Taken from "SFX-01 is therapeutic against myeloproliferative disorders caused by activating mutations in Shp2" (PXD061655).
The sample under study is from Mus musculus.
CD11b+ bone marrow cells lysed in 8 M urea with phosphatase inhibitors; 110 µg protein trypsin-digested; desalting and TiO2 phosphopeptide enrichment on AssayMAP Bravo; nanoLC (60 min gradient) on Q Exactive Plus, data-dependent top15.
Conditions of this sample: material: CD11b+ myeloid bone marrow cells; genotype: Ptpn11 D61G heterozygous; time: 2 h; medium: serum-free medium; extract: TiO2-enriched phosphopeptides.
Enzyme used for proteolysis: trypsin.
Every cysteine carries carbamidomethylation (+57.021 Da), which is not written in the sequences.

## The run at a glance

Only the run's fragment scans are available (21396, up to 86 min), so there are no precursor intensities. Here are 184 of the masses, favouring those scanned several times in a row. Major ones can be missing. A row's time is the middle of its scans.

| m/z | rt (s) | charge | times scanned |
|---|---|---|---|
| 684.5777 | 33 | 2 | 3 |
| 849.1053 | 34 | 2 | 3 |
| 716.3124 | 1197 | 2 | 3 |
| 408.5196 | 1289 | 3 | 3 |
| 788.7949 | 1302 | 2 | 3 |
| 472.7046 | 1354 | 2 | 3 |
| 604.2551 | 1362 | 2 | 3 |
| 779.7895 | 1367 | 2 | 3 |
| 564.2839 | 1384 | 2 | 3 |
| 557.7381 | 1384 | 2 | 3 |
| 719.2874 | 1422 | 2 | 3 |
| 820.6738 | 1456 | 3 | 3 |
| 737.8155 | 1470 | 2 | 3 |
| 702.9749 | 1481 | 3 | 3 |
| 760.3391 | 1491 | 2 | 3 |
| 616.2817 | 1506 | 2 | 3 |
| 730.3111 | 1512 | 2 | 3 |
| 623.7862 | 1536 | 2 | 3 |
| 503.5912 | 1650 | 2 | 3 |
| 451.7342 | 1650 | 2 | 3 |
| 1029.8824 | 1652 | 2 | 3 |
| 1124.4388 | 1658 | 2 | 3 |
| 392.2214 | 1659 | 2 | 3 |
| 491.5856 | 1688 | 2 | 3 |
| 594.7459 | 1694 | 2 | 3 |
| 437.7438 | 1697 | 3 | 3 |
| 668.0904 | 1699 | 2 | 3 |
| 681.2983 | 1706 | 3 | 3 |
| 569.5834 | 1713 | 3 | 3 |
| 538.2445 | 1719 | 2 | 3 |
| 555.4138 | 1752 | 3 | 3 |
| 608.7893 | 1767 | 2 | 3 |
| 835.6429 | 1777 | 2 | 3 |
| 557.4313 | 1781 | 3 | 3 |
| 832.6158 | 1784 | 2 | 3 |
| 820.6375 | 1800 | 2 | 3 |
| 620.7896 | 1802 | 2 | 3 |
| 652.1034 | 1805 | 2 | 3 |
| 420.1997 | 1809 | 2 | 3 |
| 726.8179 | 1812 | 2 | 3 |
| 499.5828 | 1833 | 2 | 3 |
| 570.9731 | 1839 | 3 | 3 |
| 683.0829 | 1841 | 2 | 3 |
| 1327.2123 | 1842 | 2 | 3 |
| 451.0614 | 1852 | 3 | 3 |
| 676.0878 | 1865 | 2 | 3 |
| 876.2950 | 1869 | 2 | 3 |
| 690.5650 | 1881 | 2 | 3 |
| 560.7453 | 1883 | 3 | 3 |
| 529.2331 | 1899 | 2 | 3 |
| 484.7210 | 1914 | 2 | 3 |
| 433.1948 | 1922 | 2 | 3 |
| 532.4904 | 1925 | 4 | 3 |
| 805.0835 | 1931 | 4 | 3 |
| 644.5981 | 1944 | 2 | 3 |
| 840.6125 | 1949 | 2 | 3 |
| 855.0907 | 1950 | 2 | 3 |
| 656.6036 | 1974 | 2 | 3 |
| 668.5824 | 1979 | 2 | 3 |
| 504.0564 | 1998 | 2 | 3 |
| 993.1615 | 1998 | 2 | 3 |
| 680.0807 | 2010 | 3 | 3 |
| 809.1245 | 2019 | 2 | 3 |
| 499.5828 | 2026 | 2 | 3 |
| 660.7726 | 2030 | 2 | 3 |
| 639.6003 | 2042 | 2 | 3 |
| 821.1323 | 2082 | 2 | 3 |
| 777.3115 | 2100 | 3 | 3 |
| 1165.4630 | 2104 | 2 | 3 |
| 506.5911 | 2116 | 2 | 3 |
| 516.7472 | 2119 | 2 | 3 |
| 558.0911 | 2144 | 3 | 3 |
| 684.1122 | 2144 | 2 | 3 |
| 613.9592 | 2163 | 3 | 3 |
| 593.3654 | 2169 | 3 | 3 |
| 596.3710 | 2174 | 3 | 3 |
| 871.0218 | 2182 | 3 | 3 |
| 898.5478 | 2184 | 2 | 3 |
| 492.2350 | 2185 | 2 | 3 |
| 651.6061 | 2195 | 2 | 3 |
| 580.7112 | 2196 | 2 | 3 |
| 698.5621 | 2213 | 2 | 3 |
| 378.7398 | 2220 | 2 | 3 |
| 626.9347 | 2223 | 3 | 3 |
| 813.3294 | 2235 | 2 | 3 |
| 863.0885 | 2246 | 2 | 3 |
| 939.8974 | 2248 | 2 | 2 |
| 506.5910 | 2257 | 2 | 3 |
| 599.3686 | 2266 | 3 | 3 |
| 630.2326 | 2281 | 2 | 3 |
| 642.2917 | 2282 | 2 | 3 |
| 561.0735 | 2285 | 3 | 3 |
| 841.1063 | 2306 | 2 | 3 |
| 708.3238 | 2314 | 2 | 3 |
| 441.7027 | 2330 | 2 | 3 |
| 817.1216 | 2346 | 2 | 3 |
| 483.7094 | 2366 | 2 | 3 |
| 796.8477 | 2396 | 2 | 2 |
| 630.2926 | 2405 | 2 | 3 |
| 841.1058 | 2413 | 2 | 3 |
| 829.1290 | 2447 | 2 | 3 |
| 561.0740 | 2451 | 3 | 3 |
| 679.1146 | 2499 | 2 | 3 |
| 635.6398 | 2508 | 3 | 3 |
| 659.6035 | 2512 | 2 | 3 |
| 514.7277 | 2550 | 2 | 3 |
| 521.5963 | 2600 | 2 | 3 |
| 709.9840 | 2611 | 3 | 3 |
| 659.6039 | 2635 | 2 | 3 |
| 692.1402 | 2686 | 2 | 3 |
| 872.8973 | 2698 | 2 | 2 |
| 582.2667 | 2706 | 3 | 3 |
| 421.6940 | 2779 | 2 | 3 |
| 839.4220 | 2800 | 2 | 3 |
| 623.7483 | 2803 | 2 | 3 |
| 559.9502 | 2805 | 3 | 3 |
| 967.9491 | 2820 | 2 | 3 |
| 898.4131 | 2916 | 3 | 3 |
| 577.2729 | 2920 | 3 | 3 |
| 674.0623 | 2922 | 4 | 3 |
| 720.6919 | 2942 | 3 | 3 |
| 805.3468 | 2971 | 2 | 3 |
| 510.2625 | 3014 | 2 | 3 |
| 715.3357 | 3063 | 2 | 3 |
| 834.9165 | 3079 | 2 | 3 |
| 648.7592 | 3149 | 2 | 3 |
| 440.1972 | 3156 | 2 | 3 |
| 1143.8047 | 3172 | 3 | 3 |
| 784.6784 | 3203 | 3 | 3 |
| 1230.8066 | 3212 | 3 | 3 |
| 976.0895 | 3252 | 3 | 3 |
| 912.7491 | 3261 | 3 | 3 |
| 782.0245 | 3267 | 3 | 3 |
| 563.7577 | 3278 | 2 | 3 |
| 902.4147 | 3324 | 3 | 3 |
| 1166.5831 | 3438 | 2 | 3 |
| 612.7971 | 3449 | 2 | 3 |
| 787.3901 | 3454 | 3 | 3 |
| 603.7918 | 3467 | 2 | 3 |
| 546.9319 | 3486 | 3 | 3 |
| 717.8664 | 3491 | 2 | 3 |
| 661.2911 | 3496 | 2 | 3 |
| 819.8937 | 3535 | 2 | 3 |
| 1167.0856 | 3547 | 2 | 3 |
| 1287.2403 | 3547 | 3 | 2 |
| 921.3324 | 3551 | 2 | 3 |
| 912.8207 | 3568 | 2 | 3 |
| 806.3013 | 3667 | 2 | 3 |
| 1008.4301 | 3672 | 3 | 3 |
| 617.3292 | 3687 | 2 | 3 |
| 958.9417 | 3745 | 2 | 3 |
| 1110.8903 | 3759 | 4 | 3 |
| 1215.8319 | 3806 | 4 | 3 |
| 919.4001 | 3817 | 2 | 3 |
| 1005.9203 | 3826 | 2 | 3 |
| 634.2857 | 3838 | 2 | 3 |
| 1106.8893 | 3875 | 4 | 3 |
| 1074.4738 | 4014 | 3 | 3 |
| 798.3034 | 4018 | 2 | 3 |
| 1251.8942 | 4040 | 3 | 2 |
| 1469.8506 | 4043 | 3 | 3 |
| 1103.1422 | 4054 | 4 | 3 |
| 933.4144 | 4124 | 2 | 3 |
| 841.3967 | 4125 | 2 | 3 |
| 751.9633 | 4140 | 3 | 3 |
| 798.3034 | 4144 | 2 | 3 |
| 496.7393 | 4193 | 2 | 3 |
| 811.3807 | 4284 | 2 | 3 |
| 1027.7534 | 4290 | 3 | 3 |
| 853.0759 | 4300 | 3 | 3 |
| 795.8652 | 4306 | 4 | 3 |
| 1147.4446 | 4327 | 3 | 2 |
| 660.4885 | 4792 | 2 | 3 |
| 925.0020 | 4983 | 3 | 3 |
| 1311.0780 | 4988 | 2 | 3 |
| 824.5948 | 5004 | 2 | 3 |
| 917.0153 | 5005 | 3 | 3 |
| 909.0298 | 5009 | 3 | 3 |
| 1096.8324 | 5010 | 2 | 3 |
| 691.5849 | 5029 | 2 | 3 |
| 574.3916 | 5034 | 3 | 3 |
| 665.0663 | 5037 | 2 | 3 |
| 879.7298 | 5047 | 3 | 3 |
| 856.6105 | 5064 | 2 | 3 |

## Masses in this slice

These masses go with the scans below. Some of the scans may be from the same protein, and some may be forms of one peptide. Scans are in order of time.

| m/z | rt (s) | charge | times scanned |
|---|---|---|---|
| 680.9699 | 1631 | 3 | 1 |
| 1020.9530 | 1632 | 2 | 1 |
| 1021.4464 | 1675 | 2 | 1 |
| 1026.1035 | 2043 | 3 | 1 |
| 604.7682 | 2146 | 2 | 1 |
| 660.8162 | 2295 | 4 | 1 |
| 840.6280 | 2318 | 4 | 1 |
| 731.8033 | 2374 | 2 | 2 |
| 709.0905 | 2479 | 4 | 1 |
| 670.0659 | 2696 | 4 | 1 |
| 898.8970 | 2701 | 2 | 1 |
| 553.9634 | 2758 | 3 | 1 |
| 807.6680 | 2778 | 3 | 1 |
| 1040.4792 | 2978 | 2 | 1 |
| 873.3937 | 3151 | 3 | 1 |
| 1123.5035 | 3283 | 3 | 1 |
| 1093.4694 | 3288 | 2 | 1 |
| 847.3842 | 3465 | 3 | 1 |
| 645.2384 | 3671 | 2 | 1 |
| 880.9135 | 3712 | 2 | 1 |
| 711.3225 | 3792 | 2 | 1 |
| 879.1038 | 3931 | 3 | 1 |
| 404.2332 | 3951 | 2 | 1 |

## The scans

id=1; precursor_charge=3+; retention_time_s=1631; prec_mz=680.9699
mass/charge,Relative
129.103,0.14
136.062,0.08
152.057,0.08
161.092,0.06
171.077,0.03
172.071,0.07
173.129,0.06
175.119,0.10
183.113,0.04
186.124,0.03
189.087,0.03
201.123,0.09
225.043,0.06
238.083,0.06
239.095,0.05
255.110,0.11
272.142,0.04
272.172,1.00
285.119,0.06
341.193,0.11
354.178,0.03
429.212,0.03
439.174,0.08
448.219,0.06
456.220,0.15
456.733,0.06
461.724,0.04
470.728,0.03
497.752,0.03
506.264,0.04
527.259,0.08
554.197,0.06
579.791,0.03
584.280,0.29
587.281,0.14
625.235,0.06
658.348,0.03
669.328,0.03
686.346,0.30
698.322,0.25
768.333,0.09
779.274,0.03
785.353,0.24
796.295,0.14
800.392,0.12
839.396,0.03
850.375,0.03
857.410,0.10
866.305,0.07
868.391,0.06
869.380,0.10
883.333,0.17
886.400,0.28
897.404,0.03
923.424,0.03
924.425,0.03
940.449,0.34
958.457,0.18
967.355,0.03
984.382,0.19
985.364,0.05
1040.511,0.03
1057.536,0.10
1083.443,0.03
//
Peptide call: KGTENGVNGTVTSNGADS[Phospho]PR
Estimated confidence: 0.99
Also possible: none close
Protein: Translocating chain-associated membrane protein 1 (Tram1, Q91V04)
Peak assignments: 272.172 = y2, 940.449 = b10-H2O, 686.346 = b7, 584.280 = y6-H3PO4, 886.400 = y9-H3PO4, 698.322 = y7-H3PO4, 785.353 = y8-H3PO4, 984.382 = y9, 958.457 = b10, 883.333 = y8, 456.220 = y4-H3PO4, 587.281 = b6, 796.295 = y7, 800.392 = b8, 341.193 = y3-H3PO4, 175.119 = y1, 1057.536 = b11, 857.410 = b9, 201.123 = TV internal, 439.174 = y3, 527.259 = y5-H3PO4, 172.071 = NG internal, 866.305 = y8-NH3, 554.197 = y4, 625.235 = y5, 173.129 = TV-CO internal, 161.092 = TS-CO internal, 183.113 = TV-H2O internal, 658.348 = a7, 189.087 = TS internal, 967.355 = y9-NH3, 1040.511 = b11-NH3, 1083.443 = y10, 470.728 = b10-H2O++, 171.077 = TS-H2O internal, 839.396 = b9-H2O, 669.328 = b7-NH3, 429.212 = b9++, 779.274 = y7-NH3, 186.124 = b2, 579.791 = b12++

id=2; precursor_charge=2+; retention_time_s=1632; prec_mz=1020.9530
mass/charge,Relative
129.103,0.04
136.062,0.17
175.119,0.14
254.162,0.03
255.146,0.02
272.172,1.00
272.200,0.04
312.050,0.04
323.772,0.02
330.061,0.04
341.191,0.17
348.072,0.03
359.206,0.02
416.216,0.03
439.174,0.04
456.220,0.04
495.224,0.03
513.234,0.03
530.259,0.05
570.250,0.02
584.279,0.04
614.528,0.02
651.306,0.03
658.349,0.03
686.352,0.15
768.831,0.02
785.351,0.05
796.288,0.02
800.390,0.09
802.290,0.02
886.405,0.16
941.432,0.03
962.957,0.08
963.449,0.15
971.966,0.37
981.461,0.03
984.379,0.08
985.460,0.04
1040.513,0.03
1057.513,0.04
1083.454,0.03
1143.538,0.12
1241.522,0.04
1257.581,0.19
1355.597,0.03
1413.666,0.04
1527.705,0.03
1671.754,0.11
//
Same neutral mass as scan 1, in a different charge state and at about the same time. Recurring here: that scan's b8, b11, y1, y2, y3, y7, y9 and y10.
Peptide call: KGTENGVNGTVTSNGADS[Phospho]PR
Estimated confidence: 0.99
Also possible: none close
Protein: Translocating chain-associated membrane protein 1 (Tram1, Q91V04)
Peak assignments: 272.172 = y2, 971.966 = prec-H3PO4++, 1257.581 = y13-H3PO4, 341.191 = y3-H3PO4, 886.405 = y9-H3PO4, 686.352 = b7, 175.119 = y1, 1143.538 = y12-H3PO4, 1671.754 = b18-H3PO4, 800.390 = b8, 984.379 = y9, 785.351 = y8-H3PO4, 530.259 = b5, 985.460 = y10-H3PO4, 1241.522 = y12, 1413.666 = y15-H3PO4, 584.279 = y6-H3PO4, 456.220 = y4-H3PO4, 439.174 = y3, 1057.513 = b11, 941.432 = b10-NH3, 513.234 = b5-NH3, 658.349 = a7, 1527.705 = y16-H3PO4, 254.162 = y2-H2O, 416.216 = b4, 1040.513 = b11-NH3, 1083.454 = y10, 255.146 = y2-NH3, 796.288 = y7, 570.250 = b6-NH3

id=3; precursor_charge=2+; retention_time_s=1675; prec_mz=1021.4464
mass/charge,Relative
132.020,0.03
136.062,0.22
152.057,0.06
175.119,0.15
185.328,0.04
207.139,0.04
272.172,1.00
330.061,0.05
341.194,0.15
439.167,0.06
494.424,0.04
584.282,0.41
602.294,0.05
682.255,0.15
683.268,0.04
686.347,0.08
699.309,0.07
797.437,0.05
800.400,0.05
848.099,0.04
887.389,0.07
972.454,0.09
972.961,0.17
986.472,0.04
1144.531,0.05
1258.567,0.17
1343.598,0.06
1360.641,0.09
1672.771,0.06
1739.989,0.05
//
Against scan 2, the neutral mass is about 0.99 Da heavier. The peaks in common include that scan's b7, b8, y1, y2 and y3.
Peptide call: KGTENGVNGTVTSN[Deamidated]GADS[Phospho]PR
Estimated confidence: 0.85
Also possible: none close
Protein: Translocating chain-associated membrane protein 1 (Tram1, Q91V04)
Peak assignments: 272.172 = y2, 584.282 = y6-H3PO4, 972.961 = prec-H3PO4++ 13C, 1258.567 = y13-H3PO4, 682.255 = y6, 341.194 = y3-H3PO4, 175.119 = y1, 972.454 = prec-H3PO4++, 1360.641 = b14, 686.347 = b7, 699.309 = y7-H3PO4, 887.389 = y9-H3PO4, 439.167 = y3, 1343.598 = b14-NH3, 1144.531 = y12-H3PO4, 800.400 = b8

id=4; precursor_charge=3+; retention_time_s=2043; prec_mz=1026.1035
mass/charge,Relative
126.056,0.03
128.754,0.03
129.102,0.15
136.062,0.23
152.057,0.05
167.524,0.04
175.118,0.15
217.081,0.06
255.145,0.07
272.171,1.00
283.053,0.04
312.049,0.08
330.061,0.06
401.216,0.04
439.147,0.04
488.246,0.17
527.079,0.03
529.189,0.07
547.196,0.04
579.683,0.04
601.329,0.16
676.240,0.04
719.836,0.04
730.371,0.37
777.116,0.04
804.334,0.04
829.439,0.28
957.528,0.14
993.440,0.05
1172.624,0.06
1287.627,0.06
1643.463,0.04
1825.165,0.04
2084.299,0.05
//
Peptide call: unassigned

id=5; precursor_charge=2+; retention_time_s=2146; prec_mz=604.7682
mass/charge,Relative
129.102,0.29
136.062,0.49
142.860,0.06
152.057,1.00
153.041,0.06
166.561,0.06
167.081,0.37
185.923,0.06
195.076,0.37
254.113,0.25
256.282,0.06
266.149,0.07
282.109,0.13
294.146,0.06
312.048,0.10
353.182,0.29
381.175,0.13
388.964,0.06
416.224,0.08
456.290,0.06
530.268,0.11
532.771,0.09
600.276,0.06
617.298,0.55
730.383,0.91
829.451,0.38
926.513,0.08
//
Peptide call: DS[Phospho]PVLSNSGPR
Estimated confidence: 0.99
Also possible: none close
Protein: Endoplasmic reticulum transmembrane helix translocase (Atp13a1, Q9EPE9)
Peak assignments: 730.383 = y7, 617.298 = y6, 829.451 = y8, 282.109 = b3-H3PO4, 381.175 = b4-H3PO4, 530.268 = y5, 416.224 = y4, 600.276 = y6-NH3

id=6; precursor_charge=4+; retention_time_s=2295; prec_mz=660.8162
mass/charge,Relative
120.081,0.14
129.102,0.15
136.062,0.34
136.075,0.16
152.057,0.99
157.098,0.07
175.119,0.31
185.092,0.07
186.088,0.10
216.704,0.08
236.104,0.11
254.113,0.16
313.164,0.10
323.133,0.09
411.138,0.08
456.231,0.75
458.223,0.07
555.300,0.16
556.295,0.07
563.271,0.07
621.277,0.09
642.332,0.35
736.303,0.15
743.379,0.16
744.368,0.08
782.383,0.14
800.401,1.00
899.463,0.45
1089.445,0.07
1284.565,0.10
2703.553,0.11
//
Peptide call: SRS[Phospho]PLDKDAYAPSSSVVGTSVGSHR
Estimated confidence: 0.70
Also possible: S[Phospho]RSPLDKDAYAPSSSVVGTSVGSHR - 0.20
Localization is not certain.
Protein: RNA-binding protein 15 (Rbm15, Q0VBL3)
Peak assignments, taking the likeliest candidate: 800.401 = y8, 456.231 = y4, 899.463 = y9, 642.332 = y6, 175.119 = y1, 555.300 = y5, 743.379 = y7, 136.075 = imm. Y, 736.303 = b6, 129.102 = VG-CO internal, 782.383 = y8-H2O, 1284.565 = b11, 313.164 = b3-H3PO4, 621.277 = b5, 411.138 = b3, 185.092 = PS internal, 458.223 = PSSSV internal, 157.098 = VG internal

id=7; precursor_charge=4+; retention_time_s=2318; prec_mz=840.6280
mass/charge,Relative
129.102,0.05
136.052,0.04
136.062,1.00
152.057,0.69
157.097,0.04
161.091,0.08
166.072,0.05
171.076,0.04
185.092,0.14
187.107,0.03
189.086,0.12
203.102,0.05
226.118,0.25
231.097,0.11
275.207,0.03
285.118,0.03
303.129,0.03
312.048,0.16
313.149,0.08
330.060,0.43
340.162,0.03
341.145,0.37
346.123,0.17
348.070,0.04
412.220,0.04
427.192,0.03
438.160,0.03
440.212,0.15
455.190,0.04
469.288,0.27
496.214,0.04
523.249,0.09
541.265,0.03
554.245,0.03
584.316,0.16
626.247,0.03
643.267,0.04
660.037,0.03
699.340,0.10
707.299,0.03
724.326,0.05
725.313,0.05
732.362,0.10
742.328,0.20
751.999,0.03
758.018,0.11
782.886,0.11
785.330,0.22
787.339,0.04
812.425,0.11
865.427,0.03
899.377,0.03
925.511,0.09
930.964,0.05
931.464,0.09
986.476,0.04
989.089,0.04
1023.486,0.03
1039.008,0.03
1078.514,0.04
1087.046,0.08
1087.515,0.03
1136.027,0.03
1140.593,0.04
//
Peptide call: TSNPQDVTEDPSQNS[Phospho]ITGEHSQLLDDGHKK picked at isotope +2
Estimated confidence: 0.85
Also possible: TSNPQDVTEDPS[Phospho]QNSITGEHSQLLDDGHKK picked at isotope +2 - 0.10
Localization is not certain.
Protein: Solute carrier family 12 member 6 (Slc12a6, Q924N4)
Peak assignments, taking the likeliest candidate: 341.145 = PQD internal, 469.288 = y4, 742.328 = b7, 346.123 = TED internal, 584.316 = y5, 440.212 = PQDV internal, 189.086 = b2, 812.425 = y7, 782.886 = y14++, 732.362 = y13++, 699.340 = y6, 925.511 = y8, 931.464 = y17-H3PO4++ 13C, 313.149 = PSQ internal, 161.091 = a2, 1087.046 = y20-H3PO4++, 725.313 = b7-NH3, 930.964 = y17-H3PO4++, 129.102 = y1-H2O, 724.326 = b7-H2O, 643.267 = b6, 1140.593 = y10, 455.190 = NPQD internal, 171.076 = b2-H2O, 275.207 = y2, 340.162 = NPQ internal, 1136.027 = y20++, 303.129 = b3, 427.192 = SNPQ internal, 285.118 = b3-H2O, 626.247 = b6-NH3

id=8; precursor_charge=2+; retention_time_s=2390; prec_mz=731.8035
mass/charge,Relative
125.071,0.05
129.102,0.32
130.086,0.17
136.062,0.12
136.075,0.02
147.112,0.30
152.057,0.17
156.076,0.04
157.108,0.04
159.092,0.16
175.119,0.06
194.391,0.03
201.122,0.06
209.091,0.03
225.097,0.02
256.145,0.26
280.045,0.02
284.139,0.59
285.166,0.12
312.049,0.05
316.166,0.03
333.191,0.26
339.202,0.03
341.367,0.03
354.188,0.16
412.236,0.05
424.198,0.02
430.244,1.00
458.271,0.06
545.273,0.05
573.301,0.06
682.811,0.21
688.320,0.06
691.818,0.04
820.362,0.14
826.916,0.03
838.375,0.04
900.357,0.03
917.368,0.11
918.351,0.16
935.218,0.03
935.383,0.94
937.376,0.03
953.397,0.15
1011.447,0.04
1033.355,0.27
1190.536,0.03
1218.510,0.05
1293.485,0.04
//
Peptide call: RQS[Phospho]SSYEDPWK
Estimated confidence: 0.95
Also possible: none close
Protein: RalBP1-associated Eps domain-containing protein 1 (Reps1, O54916)
Peak assignments: 430.244 = y3, 935.383 = b8-H3PO4, 284.139 = PW internal, 129.102 = y1-H2O, 147.112 = y1, 1033.355 = b8, 256.145 = PW-CO internal, 333.191 = y2, 682.811 = prec-H3PO4++, 130.086 = y1-NH3, 354.188 = b3-H3PO4, 159.092 = imm. W, 820.362 = b7-H3PO4, 285.166 = b2, 1218.510 = b10-H3PO4, 545.273 = y4, 412.236 = y3-H2O, 1011.447 = y8, 316.166 = y2-NH3, 136.075 = imm. Y

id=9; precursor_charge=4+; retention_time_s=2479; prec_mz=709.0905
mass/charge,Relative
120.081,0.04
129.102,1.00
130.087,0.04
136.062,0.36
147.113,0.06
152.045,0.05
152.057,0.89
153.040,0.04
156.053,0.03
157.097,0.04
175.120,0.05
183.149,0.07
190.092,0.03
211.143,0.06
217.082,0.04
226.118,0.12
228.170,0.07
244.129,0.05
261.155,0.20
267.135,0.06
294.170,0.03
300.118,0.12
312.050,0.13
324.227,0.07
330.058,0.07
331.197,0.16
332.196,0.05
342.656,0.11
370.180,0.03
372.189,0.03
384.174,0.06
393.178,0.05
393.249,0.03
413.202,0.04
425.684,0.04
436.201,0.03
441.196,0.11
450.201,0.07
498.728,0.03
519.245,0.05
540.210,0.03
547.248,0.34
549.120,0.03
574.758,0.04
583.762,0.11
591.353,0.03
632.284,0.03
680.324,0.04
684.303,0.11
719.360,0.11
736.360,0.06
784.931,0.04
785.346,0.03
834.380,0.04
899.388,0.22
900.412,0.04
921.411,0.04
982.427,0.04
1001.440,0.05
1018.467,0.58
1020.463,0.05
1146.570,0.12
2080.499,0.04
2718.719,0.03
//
Peptide call: RTSSDHTNPTS[Phospho]PLLVKPSDLSEENK picked at isotope +1
Estimated confidence: 0.85
Also possible: RTSSDHTNPT[Phospho]SPLLVKPSDLSEENK picked at isotope +1 - 0.10
Localization is not certain.
Protein: RalBP1-associated Eps domain-containing protein 1 (Reps1, O54916)
Peak assignments, taking the likeliest candidate: 129.102 = y1-H2O, 1018.467 = y9, 547.248 = b5, 899.388 = b8, 261.155 = y2, 300.118 = PSD internal, 1146.570 = y10, 684.303 = b6, 583.762 = b11-H3PO4++, 342.656 = b6++, 719.360 = y6, 441.196 = b8-H2O++, 324.227 = PLL internal, 450.201 = b8++, 147.113 = y1, 384.174 = b7-H2O++, 393.178 = b7++, 244.129 = y2-NH3, 519.245 = y4, 1001.440 = y9-NH3, 130.087 = y1-NH3, 834.380 = y7, 413.202 = PSDL internal, 784.931 = y14++, 921.411 = y8, 632.284 = b12-H3PO4++, 785.346 = b7, 498.728 = b9++, 372.189 = y3-H2O

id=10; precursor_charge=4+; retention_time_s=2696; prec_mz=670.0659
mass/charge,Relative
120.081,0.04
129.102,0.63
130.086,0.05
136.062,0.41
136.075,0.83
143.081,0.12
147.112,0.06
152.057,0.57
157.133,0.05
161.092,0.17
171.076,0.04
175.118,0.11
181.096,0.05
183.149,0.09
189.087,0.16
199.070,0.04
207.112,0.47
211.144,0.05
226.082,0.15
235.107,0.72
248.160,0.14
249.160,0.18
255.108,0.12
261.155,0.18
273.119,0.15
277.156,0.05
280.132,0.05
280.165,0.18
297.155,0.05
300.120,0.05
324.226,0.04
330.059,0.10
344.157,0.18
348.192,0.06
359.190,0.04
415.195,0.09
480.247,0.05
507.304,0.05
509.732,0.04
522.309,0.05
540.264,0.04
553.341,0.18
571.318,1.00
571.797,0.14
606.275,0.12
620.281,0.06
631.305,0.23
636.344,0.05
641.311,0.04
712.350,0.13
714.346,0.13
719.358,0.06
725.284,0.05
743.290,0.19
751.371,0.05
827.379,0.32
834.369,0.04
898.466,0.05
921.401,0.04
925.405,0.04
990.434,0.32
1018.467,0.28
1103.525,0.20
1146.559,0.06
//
Peptide call: TSSDHTNPTS[Phospho]PLLVKPSDLSEENK picked at isotope +1
Estimated confidence: 0.75
Also possible: TSSDHTNPT[Phospho]SPLLVKPSDLSEENK picked at isotope +1 - 0.10
Localization is not certain.
Protein: RalBP1-associated Eps domain-containing protein 1 (Reps1, O54916)
Peak assignments, taking the likeliest candidate: 129.102 = y1-H2O, 1018.467 = y9, 743.290 = b7, 261.155 = y2, 161.092 = a2, 189.087 = b2, 606.275 = y5, 147.112 = y1, 719.358 = y6, 1146.559 = y10, 725.284 = b7-H2O, 130.086 = y1-NH3, 509.732 = y9++, 921.401 = y8, 171.076 = b2-H2O, 834.369 = y7

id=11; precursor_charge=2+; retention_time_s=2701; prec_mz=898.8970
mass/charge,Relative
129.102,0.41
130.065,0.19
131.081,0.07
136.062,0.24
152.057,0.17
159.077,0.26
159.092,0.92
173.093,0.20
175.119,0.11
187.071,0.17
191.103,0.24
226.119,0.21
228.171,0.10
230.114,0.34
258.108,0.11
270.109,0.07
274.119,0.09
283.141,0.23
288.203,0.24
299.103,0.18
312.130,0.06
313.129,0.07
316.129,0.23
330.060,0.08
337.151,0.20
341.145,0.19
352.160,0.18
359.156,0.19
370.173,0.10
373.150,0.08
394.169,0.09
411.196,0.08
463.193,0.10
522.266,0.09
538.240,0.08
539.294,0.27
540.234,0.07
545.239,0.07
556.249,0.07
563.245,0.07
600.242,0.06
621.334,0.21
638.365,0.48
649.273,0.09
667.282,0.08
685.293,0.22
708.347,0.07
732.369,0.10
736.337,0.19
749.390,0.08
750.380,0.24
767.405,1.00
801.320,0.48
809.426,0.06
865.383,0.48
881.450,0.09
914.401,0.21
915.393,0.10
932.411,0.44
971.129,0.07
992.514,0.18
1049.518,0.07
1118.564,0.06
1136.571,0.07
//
Peptide call: KVS[Phospho]NGAVEPQGSWEGTA
Estimated confidence: 0.99
Also possible: none close
Protein: Protein GPR107 (Gpr107, Q8BUV8)
Peak assignments: 767.405 = b8-H3PO4, 159.092 = imm. W, 865.383 = b8, 638.365 = b7-H3PO4, 932.411 = y9, 230.114 = y3-H2O, 539.294 = b6-H3PO4, 159.077 = GT internal, 191.103 = y2, 316.129 = WE internal, 283.141 = PQG internal, 685.293 = PQGSWE internal, 226.119 = PQ internal, 914.401 = y9-H2O, 173.093 = y2-H2O, 359.156 = y4-H2O, 736.337 = b7, 992.514 = b10-H3PO4, 187.071 = EG internal, 370.173 = PQGS internal, 228.171 = b2, 915.393 = y9-NH3, 274.119 = SW internal, 373.150 = WEG internal, 131.081 = GT-CO internal, 563.245 = y5, 708.347 = a7, 545.239 = y5-H2O, 556.249 = PQGSW internal, 1136.571 = b12-H3PO4

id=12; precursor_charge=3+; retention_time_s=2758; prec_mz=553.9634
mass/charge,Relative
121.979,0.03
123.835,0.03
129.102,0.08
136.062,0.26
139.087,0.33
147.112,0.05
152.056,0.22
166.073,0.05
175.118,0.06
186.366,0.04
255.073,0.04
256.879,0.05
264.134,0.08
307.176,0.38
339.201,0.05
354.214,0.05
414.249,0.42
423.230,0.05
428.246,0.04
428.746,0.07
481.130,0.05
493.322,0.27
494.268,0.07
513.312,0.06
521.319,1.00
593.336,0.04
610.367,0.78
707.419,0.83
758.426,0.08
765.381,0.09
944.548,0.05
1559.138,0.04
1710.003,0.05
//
Peptide call: RPGPLPAS[Phospho]PPPQLPR
Estimated confidence: 0.99
Also possible: none close
Protein: Homeobox protein cut-like 1 (Cux1, P53564)
Peak assignments: 521.319 = b5, 707.419 = y6, 610.367 = y5, 493.322 = a5, 758.426 = b8-H3PO4, 175.118 = y1, 513.312 = y4, 339.201 = PQL internal, 354.214 = y6++, 428.246 = b9-H3PO4++, 593.336 = y5-NH3

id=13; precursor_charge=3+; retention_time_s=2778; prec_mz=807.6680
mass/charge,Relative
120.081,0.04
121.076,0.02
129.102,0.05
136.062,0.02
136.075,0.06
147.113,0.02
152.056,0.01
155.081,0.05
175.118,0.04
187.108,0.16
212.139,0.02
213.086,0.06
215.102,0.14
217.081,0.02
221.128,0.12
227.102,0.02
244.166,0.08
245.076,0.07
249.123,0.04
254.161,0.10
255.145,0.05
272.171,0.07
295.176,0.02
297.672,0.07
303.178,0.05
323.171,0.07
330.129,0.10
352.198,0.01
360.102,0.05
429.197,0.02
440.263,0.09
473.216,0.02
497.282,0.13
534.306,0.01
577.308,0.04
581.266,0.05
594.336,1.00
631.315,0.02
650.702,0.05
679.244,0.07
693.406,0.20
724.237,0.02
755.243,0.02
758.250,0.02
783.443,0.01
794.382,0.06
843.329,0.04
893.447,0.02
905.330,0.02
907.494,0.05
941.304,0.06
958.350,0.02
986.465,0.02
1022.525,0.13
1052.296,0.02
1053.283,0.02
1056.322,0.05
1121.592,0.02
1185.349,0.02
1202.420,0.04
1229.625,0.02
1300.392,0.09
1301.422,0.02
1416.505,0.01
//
Peptide call: TFSHS[Phospho]DGEDEDVDVDVPGPAPR
Estimated confidence: 0.85
Also possible: TFS[Phospho]HSDGEDEDVDVDVPGPAPR - 0.15
Localization is not certain.
Protein: High affinity cAMP-specific and IBMX-insensitive 3',5'-cyclic phosphodiesterase 8A (Pde8a, O88502)
Peak assignments, taking the likeliest candidate: 594.336 = y6, 693.406 = y7, 187.108 = DV-CO internal, 215.102 = DV internal, 1022.525 = y10, 497.282 = y5, 221.128 = a2, 254.161 = y2-H2O, 330.129 = DVD internal, 440.263 = y4, 1300.392 = b11, 272.171 = y2, 323.171 = PGPA internal, 245.076 = ED internal, 297.672 = y6++, 941.304 = b8, 907.494 = y9, 360.102 = DED internal, 155.081 = PG internal, 255.145 = y2-NH3, 1056.322 = b9, 650.702 = b11++, 120.081 = imm. F, 577.308 = y6-NH3, 1202.420 = b11-H3PO4, 175.118 = y1, 249.123 = b2, 843.329 = b8-H3PO4, 429.197 = DVDV internal, 755.243 = b6, 958.350 = b9-H3PO4, 1121.592 = y11, 905.330 = b16-H2O++, 473.216 = b4, 217.081 = ED-CO internal, 1416.505 = b13-H3PO4

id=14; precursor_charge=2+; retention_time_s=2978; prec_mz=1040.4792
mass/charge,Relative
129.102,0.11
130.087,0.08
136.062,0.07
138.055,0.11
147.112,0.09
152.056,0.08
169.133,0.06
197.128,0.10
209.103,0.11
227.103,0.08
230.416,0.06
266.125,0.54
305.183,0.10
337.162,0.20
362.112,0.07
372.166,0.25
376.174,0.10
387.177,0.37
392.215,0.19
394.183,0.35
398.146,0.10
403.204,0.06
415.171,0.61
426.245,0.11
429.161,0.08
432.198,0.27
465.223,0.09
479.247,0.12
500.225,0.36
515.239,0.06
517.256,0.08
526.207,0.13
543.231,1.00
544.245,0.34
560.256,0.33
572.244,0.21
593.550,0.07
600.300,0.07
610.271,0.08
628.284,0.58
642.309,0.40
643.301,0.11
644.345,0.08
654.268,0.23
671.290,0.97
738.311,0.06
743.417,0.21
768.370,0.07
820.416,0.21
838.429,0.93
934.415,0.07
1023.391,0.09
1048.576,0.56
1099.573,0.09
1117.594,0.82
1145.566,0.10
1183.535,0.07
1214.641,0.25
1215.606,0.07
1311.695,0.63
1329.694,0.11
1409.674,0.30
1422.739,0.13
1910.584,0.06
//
Peptide call: not identified

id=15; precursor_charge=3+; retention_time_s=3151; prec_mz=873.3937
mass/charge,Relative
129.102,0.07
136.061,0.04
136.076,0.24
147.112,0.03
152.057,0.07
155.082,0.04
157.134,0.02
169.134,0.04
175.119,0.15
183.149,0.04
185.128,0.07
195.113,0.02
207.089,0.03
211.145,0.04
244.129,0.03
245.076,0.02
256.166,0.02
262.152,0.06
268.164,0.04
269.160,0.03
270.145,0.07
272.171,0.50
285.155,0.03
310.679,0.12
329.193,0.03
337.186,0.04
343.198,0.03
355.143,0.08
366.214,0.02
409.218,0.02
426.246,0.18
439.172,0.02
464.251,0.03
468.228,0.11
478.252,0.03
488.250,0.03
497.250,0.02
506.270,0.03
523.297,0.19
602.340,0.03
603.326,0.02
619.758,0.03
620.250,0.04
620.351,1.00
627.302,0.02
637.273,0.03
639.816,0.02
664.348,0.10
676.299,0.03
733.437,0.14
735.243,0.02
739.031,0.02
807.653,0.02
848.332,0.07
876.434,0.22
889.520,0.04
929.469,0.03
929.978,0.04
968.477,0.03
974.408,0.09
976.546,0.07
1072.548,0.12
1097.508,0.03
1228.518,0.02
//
Peptide call: LAASYSSDSENQGS[Phospho]YSGVIPPPPGR picked at isotope +2
Estimated confidence: 0.45
Also possible: LAASYSSDS[Phospho]ENQGSYSGVIPPPPGR picked at isotope +2 - 0.10; LAASYSS[Phospho]DSENQGSYSGVIPPPPGR picked at isotope +2 - 0.10; LAASYSSDSENQGSY[Phospho]SGVIPPPPGR picked at isotope +2 - 0.10
Localization is not certain.
Protein: RalBP1-associated Eps domain-containing protein 1 (Reps1, O54916), if the peptide is right
Peak assignments, taking the likeliest candidate: 620.351 = y6, 136.076 = imm. Y, 523.297 = y5, 426.246 = y4, 175.119 = y1, 733.437 = y7, 310.679 = y6++, 185.128 = b2, 262.152 = y5++, 183.149 = IP-CO internal, 889.520 = y9, 211.145 = IP internal, 155.082 = PG internal, 329.193 = y3, 244.129 = SGV internal, 488.250 = b5-H2O, 343.198 = b4, 256.166 = b3, 409.218 = y4-NH3, 195.113 = PP internal, 603.326 = y6-NH3, 157.134 = a2

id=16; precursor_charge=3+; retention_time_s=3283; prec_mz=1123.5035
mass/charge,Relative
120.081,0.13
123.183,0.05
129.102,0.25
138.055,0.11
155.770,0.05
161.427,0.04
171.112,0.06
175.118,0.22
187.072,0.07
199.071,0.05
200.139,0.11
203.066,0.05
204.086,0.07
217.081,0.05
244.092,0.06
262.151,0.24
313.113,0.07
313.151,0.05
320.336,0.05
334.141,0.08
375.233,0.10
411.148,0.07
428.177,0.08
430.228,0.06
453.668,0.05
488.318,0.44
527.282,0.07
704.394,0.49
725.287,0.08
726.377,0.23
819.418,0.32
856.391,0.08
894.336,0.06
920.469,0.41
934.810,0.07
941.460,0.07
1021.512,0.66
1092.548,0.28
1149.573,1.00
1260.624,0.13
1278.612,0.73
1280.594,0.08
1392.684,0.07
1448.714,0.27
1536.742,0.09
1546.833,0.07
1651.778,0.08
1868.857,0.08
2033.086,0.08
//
Peptide call: AKT[Phospho]TQDVNTGEGSEFADSGIEGATTDTDLLSR picked at isotope +2
Estimated confidence: 0.50
Also possible: AKTT[Phospho]QDVNTGEGSEFADSGIEGATTDTDLLSR picked at isotope +2 - 0.40
Localization is not certain.
Protein: Rho guanine nucleotide exchange factor TIAM1 (Tiam1, Q60610)
Peak assignments, taking the likeliest candidate: 1149.573 = y11, 1278.612 = y12, 1021.512 = y9, 704.394 = y6, 488.318 = y4, 920.469 = y8, 819.418 = y7, 1092.548 = y10, 1448.714 = y14, 262.151 = y2, 726.377 = b7-H3PO4, 175.118 = y1, 120.081 = imm. F, 200.139 = b2, 375.233 = y3, 725.287 = b6, 334.141 = FAD internal, 941.460 = b9-H3PO4, 187.072 = GE internal, 171.112 = GI internal, 244.092 = QD internal, 217.081 = SE internal, 199.071 = SE-H2O internal, 203.066 = DS internal

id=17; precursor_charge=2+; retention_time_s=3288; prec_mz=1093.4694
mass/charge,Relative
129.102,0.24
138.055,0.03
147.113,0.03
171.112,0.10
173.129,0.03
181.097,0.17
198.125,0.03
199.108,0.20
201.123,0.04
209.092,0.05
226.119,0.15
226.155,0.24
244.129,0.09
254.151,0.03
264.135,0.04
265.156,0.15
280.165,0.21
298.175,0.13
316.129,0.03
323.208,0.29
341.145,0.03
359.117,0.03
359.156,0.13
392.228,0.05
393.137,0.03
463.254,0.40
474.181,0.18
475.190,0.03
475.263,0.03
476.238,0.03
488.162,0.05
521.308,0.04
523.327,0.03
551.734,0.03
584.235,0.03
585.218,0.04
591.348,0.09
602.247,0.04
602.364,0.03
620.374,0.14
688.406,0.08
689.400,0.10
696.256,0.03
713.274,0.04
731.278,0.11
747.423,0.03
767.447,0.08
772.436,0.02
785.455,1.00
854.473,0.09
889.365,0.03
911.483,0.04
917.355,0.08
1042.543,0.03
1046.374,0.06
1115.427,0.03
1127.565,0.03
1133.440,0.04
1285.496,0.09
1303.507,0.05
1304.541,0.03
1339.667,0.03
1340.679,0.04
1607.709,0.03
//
Peptide call: DKDDQEWESTS[Phospho]PPKPTVF
Estimated confidence: 0.98
Also possible: none close
Protein: Death-associated protein 1 (Dap, Q91XC8)
Peak assignments: 785.455 = y7, 463.254 = y4, 323.208 = PPK internal, 226.155 = PK internal, 280.165 = PTV-H2O internal, 199.108 = PT internal, 474.181 = b4, 181.097 = PT-H2O internal, 265.156 = y2, 226.119 = b2-H2O, 620.374 = PPKPTV internal, 298.175 = PTV internal, 359.156 = b3, 731.278 = b6, 171.112 = PT-CO internal, 591.348 = y5, 244.129 = b2, 854.473 = y8-H3PO4, 917.355 = b7, 688.406 = y6, 767.447 = y7-H2O, 488.162 = DDQE internal, 1303.507 = b11-H3PO4, 1133.440 = b9, 201.123 = TV internal, 521.308 = PPKPT internal, 585.218 = b5-NH3, 713.274 = b6-H2O, 602.247 = b5, 316.129 = EW internal, 889.365 = a7, 341.145 = b3-H2O, 173.129 = TV-CO internal, 1115.427 = b9-H2O, 523.327 = PKPTV internal, 1042.543 = y10-H3PO4, 584.235 = b5-H2O, 359.117 = DDQ internal

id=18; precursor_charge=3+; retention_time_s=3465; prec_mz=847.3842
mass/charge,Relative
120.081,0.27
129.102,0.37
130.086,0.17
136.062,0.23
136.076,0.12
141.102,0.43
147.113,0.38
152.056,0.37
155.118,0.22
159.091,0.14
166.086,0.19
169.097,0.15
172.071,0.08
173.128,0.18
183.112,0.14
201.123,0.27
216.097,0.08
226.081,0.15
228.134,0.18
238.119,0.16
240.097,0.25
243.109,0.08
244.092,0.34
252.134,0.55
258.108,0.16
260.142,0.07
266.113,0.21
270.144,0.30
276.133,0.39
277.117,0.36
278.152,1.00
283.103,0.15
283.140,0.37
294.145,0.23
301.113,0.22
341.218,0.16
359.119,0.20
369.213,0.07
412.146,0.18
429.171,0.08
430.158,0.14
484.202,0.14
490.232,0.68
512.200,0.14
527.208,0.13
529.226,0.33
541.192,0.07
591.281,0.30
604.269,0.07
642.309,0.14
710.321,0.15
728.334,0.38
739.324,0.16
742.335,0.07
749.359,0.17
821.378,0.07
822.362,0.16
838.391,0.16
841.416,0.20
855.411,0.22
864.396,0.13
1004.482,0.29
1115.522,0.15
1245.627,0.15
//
Peptide call: LSS[Phospho]VNEDLDNQLQYLHTPDMK
Estimated confidence: 0.75
Also possible: LS[Phospho]SVNEDLDNQLQYLHTPDMK - 0.25
Localization is not certain.
Protein: Structural maintenance of chromosomes flexible hinge domain-containing protein 1 (Smchd1, Q6P5D8)
Peak assignments, taking the likeliest candidate: 278.152 = y2, 490.232 = y4, 147.113 = y1, 728.334 = y6, 129.102 = y1-H2O, 591.281 = y5, 270.144 = b3-H3PO4, 1004.482 = y8, 201.123 = b2, 841.416 = y7, 359.119 = NED internal, 173.128 = a2, 130.086 = y1-NH3, 710.321 = y6-H2O, 1245.627 = y10, 1115.522 = y9-NH3, 183.112 = b2-H2O, 136.076 = imm. Y, 260.142 = y2-H2O, 369.213 = b4-H3PO4

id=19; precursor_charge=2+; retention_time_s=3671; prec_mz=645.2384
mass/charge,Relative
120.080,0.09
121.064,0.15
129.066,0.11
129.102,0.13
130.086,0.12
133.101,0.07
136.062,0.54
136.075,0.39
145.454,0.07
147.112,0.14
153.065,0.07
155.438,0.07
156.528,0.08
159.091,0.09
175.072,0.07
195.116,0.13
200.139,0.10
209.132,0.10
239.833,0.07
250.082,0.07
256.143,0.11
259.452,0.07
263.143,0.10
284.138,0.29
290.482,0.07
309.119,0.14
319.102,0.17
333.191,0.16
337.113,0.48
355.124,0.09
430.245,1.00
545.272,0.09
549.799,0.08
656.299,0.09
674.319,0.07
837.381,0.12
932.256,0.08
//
Peptide call: [Gln->pyro-Glu]-QSSS[Phospho]YEDPWK
Estimated confidence: 0.50
Also possible: [Gln->pyro-Glu]-QSS[Phospho]SYEDPWK - 0.30; [Gln->pyro-Glu]-QS[Phospho]SSYEDPWK - 0.20
Localization is not certain.
Protein: RalBP1-associated Eps domain-containing protein 1 (Reps1, O54916)
Peak assignments, taking the likeliest candidate: 430.245 = y3, 136.075 = imm. Y, 284.138 = PW internal, 333.191 = y2, 147.112 = y1, 129.102 = y1-H2O, 130.086 = y1-NH3, 837.381 = y6, 256.143 = PW-CO internal, 355.124 = b4-H3PO4, 545.272 = y4, 159.091 = imm. W, 656.299 = y5-H2O, 674.319 = y5, 175.072 = SS internal

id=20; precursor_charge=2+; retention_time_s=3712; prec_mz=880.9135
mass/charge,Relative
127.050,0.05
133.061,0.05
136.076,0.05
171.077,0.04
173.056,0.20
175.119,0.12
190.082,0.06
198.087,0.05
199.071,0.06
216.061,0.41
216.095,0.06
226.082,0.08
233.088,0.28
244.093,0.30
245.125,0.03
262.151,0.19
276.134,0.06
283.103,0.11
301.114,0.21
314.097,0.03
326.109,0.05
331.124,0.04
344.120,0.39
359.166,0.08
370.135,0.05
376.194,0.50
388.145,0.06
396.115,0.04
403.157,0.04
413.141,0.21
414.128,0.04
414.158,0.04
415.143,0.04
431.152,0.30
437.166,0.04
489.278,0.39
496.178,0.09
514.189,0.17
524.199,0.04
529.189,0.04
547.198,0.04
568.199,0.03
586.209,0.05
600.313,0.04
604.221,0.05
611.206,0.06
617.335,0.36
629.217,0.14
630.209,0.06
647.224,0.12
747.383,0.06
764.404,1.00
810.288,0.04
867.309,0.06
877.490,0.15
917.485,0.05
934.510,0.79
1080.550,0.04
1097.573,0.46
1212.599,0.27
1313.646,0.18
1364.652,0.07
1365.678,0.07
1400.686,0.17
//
Peptide call: not identified

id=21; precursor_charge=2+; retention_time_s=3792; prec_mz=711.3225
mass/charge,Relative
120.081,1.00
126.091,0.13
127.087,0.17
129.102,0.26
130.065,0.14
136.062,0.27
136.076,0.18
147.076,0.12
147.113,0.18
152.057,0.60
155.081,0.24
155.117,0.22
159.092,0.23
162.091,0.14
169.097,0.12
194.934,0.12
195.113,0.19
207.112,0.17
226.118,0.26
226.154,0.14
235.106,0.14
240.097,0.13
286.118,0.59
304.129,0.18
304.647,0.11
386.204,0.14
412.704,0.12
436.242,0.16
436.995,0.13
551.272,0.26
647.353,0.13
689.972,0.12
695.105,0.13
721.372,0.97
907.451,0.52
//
Peptide call: FSS[Phospho]LWGLDTTSK
Estimated confidence: 0.85
Also possible: FS[Phospho]SLWGLDTTSK - 0.15
Localization is not certain.
Protein: Rho guanine nucleotide exchange factor TIAM1 (Tiam1, Q60610)
Peak assignments, taking the likeliest candidate: 120.081 = imm. F, 721.372 = y7, 907.451 = y8, 129.102 = y1-H2O, 551.272 = y5, 159.092 = imm. W, 304.129 = b3-H3PO4, 147.113 = y1, 207.112 = a2, 436.242 = y4, 235.106 = b2

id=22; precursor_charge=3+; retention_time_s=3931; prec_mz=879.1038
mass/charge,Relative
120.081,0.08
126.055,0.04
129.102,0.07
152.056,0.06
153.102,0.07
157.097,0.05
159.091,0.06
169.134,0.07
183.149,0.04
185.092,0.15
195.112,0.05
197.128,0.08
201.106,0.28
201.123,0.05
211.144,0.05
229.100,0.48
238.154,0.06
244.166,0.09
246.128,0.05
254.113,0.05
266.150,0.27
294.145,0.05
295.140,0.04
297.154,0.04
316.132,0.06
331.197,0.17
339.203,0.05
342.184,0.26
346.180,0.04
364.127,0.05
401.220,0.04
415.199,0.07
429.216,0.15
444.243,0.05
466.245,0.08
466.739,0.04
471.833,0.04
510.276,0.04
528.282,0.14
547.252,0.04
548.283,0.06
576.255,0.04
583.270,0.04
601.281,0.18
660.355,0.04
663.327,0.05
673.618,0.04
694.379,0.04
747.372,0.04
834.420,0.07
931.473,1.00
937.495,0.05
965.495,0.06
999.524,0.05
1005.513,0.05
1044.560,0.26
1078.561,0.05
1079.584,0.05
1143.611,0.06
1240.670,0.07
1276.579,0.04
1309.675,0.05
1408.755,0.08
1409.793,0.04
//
Peptide call: VSPMLPSSSLEVS[Phospho]PVLPSSSLESPK picked at isotope +1
Estimated confidence: 0.95
Also possible: none close
Protein: Myosin IXb (Myo9b, E9PZW8)
Peak assignments: 931.473 = y9, 229.100 = PM internal, 201.106 = PM-CO internal, 266.150 = b3-H2O, 1044.560 = y10, 342.184 = PML internal, 601.281 = PSSSLE internal, 331.197 = y3, 185.092 = SP internal, 429.216 = SPML internal, 528.282 = b5, 244.166 = y2, 466.245 = y9++, 197.128 = PV internal, 1408.755 = y14-H3PO4, 169.134 = PV-CO internal, 1240.670 = y12, 415.199 = b4, 834.420 = y8, 129.102 = y1-H2O, 316.132 = SPM internal, 1143.611 = y11, 211.144 = LP internal, 157.097 = y3-H2O++, 1309.675 = y13-H3PO4, 201.123 = SL internal, 364.127 = VS[Phospho]P internal, 999.524 = b10, 183.149 = LP-CO internal, 510.276 = b5-H2O, 660.355 = y6

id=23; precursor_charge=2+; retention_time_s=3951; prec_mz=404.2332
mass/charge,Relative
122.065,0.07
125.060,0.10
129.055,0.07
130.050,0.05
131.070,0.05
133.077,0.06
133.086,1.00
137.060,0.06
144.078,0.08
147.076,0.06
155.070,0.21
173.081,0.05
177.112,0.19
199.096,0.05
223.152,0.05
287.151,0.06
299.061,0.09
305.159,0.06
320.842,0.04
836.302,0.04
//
Peptide call: unidentified

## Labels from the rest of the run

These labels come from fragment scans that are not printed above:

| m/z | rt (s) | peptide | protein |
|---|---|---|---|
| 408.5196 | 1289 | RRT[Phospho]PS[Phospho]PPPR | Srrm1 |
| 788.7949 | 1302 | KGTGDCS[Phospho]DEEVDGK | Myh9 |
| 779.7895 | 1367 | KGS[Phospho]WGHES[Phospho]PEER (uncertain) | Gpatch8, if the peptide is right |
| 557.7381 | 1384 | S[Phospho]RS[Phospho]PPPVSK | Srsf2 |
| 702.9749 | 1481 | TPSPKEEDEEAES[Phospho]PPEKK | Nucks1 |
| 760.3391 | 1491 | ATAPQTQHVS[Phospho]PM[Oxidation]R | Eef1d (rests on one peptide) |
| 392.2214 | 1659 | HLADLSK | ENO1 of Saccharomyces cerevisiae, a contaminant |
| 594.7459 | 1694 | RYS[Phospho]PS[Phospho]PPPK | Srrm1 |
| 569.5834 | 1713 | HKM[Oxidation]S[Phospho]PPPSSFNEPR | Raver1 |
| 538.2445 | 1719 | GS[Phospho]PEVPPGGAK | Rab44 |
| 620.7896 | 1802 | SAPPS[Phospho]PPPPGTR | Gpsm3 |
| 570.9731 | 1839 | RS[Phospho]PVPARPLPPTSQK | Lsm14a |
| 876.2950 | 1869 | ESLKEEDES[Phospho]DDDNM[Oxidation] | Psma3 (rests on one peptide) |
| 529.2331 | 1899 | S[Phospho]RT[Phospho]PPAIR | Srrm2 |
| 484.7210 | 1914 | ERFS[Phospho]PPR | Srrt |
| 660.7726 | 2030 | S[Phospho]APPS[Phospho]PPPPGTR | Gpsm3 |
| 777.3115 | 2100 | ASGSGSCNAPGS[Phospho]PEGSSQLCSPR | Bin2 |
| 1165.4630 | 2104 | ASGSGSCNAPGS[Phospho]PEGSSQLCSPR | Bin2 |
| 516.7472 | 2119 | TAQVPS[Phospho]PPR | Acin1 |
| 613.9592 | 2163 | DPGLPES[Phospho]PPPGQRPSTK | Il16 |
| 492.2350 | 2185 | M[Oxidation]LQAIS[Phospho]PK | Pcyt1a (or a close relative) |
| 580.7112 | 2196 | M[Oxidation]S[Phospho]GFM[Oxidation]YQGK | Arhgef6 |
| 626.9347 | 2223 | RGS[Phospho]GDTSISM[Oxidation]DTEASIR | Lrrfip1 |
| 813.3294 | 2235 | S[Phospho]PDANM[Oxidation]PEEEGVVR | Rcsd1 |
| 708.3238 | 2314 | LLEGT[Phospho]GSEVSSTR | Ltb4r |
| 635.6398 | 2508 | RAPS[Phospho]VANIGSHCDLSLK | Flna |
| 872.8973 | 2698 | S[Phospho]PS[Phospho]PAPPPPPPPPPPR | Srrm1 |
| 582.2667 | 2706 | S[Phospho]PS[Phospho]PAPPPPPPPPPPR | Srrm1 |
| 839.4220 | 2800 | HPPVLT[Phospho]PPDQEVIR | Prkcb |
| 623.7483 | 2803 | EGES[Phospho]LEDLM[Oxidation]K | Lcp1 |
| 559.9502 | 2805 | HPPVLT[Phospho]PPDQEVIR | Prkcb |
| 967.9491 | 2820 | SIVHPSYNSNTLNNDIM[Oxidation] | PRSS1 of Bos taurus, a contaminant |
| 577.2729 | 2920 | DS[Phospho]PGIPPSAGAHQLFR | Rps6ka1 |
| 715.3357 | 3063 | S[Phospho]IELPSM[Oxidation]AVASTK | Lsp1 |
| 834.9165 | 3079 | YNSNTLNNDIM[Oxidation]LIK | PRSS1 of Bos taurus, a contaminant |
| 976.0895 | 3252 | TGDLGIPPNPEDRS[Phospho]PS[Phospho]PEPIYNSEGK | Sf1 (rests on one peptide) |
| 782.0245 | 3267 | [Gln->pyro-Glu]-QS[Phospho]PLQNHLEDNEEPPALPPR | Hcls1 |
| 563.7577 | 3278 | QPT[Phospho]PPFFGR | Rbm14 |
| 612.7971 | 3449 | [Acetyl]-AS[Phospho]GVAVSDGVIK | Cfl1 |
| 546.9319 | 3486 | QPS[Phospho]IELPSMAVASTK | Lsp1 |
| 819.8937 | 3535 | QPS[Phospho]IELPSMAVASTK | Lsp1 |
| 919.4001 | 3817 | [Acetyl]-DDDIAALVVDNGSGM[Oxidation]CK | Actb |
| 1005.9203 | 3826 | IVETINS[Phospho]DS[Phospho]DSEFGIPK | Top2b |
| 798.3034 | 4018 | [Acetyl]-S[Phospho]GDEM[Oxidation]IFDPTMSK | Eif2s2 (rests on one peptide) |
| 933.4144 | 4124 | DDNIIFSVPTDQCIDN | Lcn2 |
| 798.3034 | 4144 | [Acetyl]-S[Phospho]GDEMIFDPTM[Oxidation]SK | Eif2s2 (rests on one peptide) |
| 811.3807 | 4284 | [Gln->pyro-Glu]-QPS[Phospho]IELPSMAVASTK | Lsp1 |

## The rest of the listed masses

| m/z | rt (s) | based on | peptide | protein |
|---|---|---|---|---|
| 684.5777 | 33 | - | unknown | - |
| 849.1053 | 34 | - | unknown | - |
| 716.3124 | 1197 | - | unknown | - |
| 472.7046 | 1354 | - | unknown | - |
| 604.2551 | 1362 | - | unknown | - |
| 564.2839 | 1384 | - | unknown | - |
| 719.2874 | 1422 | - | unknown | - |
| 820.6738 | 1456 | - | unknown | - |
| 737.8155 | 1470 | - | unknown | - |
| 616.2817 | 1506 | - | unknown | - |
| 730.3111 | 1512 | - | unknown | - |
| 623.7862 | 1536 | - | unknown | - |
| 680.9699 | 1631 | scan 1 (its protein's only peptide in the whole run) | KGTENGVNGTVTSNGADS[Phospho]PR | Tram1 (rests on one peptide) |
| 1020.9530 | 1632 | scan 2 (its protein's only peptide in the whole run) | KGTENGVNGTVTSNGADS[Phospho]PR | Tram1 (rests on one peptide) |
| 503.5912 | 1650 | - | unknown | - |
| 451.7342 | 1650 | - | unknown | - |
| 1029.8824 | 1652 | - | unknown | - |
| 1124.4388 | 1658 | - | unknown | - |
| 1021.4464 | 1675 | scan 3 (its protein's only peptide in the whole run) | KGTENGVNGTVTSN[Deamidated]GADS[Phospho]PR | Tram1 (rests on one peptide) |
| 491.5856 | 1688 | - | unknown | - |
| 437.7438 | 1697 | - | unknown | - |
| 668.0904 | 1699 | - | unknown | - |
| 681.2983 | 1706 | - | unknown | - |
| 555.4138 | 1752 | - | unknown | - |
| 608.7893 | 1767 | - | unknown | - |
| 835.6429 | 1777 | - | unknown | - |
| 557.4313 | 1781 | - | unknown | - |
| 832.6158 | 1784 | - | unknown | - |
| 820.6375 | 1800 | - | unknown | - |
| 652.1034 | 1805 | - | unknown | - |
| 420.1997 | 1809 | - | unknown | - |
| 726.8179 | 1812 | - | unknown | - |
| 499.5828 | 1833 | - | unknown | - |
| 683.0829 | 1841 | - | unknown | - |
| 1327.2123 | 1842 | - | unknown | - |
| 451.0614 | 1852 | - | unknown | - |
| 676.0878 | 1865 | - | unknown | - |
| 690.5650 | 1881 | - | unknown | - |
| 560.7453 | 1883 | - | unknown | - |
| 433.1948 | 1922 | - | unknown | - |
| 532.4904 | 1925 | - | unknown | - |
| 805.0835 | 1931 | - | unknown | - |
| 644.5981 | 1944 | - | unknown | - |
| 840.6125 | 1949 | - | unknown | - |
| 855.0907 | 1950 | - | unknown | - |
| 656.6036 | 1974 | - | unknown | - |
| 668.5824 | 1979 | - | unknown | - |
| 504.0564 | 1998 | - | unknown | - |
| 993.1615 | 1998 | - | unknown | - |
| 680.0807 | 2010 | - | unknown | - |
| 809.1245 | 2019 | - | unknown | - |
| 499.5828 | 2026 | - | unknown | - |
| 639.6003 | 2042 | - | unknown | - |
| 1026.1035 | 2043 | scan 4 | unknown | - |
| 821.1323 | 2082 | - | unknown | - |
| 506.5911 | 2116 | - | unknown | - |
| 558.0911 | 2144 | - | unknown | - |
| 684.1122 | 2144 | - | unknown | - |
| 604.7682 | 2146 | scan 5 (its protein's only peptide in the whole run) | DS[Phospho]PVLSNSGPR | Atp13a1 (rests on one peptide) |
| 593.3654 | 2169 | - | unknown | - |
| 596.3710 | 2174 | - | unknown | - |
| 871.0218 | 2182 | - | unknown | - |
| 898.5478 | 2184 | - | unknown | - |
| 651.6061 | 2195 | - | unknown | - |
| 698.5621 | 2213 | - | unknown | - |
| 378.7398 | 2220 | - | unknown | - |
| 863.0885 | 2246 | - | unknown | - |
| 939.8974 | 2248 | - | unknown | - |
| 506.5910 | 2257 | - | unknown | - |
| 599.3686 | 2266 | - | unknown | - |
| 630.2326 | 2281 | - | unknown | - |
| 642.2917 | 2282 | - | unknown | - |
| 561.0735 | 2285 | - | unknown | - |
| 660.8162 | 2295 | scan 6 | SRS[Phospho]PLDKDAYAPSSSVVGTSVGSHR (site uncertain) | Rbm15 |
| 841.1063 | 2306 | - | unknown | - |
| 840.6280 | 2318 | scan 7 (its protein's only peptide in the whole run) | TSNPQDVTEDPSQNS[Phospho]ITGEHSQLLDDGHKK picked at isotope +2 (site uncertain) | Slc12a6 (rests on one peptide) |
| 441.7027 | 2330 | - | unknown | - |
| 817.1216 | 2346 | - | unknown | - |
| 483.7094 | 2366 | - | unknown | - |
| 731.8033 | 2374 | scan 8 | RQS[Phospho]SSYEDPWK | Reps1 |
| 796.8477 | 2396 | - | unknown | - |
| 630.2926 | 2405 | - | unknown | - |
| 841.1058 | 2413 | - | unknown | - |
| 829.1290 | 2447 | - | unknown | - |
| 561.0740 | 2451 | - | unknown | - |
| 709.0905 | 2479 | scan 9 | RTSSDHTNPTS[Phospho]PLLVKPSDLSEENK picked at isotope +1 (site uncertain) | Reps1 |
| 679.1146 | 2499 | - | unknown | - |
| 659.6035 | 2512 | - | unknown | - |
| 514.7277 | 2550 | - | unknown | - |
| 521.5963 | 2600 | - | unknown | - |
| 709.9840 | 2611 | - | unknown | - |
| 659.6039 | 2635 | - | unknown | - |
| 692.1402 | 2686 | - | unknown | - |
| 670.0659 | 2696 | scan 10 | TSSDHTNPTS[Phospho]PLLVKPSDLSEENK picked at isotope +1 (site uncertain) | Reps1 |
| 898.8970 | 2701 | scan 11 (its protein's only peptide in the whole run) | KVS[Phospho]NGAVEPQGSWEGTA | Gpr107 (rests on one peptide) |
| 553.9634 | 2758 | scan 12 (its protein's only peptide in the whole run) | RPGPLPAS[Phospho]PPPQLPR | Cux1 (rests on one peptide) |
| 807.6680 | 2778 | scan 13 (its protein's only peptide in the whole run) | TFSHS[Phospho]DGEDEDVDVDVPGPAPR (site uncertain) | Pde8a (rests on one peptide) |
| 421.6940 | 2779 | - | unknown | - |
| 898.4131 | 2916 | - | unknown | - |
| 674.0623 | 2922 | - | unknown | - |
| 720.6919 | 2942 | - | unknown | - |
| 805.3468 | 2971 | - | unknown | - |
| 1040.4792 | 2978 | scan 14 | unknown | - |
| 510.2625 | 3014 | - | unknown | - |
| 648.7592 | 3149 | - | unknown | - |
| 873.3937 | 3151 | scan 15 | LAASYSSDSENQGS[Phospho]YSGVIPPPPGR picked at isotope +2 (only a guess) | Reps1, if the peptide is right |
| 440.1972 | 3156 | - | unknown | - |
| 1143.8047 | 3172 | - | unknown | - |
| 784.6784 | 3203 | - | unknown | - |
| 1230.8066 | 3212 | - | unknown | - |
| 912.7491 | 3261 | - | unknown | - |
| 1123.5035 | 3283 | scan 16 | AKT[Phospho]TQDVNTGEGSEFADSGIEGATTDTDLLSR picked at isotope +2 (site uncertain) | Tiam1 |
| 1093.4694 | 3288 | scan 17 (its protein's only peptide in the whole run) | DKDDQEWESTS[Phospho]PPKPTVF | Dap (rests on one peptide) |
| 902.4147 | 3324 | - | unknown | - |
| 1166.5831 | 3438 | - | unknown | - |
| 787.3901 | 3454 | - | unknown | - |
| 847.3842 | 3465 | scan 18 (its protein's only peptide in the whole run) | LSS[Phospho]VNEDLDNQLQYLHTPDMK (site uncertain) | Smchd1 (rests on one peptide) |
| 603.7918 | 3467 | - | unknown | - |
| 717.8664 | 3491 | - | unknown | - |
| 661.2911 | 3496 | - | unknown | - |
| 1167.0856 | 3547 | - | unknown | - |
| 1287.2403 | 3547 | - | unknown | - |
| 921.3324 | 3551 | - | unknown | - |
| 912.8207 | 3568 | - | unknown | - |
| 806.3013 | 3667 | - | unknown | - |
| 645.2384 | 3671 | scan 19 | [Gln->pyro-Glu]-QSSS[Phospho]YEDPWK (site uncertain) | Reps1 |
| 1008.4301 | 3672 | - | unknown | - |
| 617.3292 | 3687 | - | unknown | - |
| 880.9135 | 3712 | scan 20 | unknown | - |
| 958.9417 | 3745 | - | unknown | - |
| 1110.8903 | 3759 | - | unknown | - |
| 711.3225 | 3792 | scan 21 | FSS[Phospho]LWGLDTTSK (site uncertain) | Tiam1 |
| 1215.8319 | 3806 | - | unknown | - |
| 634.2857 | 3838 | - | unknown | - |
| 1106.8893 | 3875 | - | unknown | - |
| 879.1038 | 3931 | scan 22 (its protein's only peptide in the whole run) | VSPMLPSSSLEVS[Phospho]PVLPSSSLESPK picked at isotope +1 | Myo9b (rests on one peptide) |
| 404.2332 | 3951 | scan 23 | unknown | - |
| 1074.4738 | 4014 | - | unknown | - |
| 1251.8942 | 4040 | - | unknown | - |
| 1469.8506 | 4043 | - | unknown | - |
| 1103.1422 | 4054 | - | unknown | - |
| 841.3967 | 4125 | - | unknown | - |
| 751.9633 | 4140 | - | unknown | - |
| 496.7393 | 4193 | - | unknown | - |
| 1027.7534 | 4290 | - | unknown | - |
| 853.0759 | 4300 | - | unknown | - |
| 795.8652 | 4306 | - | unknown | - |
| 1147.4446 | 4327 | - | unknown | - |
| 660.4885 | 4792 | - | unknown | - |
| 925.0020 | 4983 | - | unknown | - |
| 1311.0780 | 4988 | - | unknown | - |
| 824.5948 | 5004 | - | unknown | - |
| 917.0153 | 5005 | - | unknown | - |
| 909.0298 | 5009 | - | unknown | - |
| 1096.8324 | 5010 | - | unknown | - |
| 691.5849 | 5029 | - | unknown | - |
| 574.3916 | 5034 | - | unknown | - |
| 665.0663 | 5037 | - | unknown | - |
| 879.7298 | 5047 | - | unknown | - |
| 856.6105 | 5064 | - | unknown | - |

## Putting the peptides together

- Scans 8, 9, 10 and 19: 4 peptides of RalBP1-associated Eps domain-containing protein 1 (Reps1, O54916). These scans cover residues 270-280 and 472-496 of its 795 residues. Scan 15 may belong here too.
- Scans 16 and 21: 2 peptides of Rho guanine nucleotide exchange factor TIAM1 (Tiam1, Q60610). These scans cover residues 317-348 and 693-704 of its 1591 residues.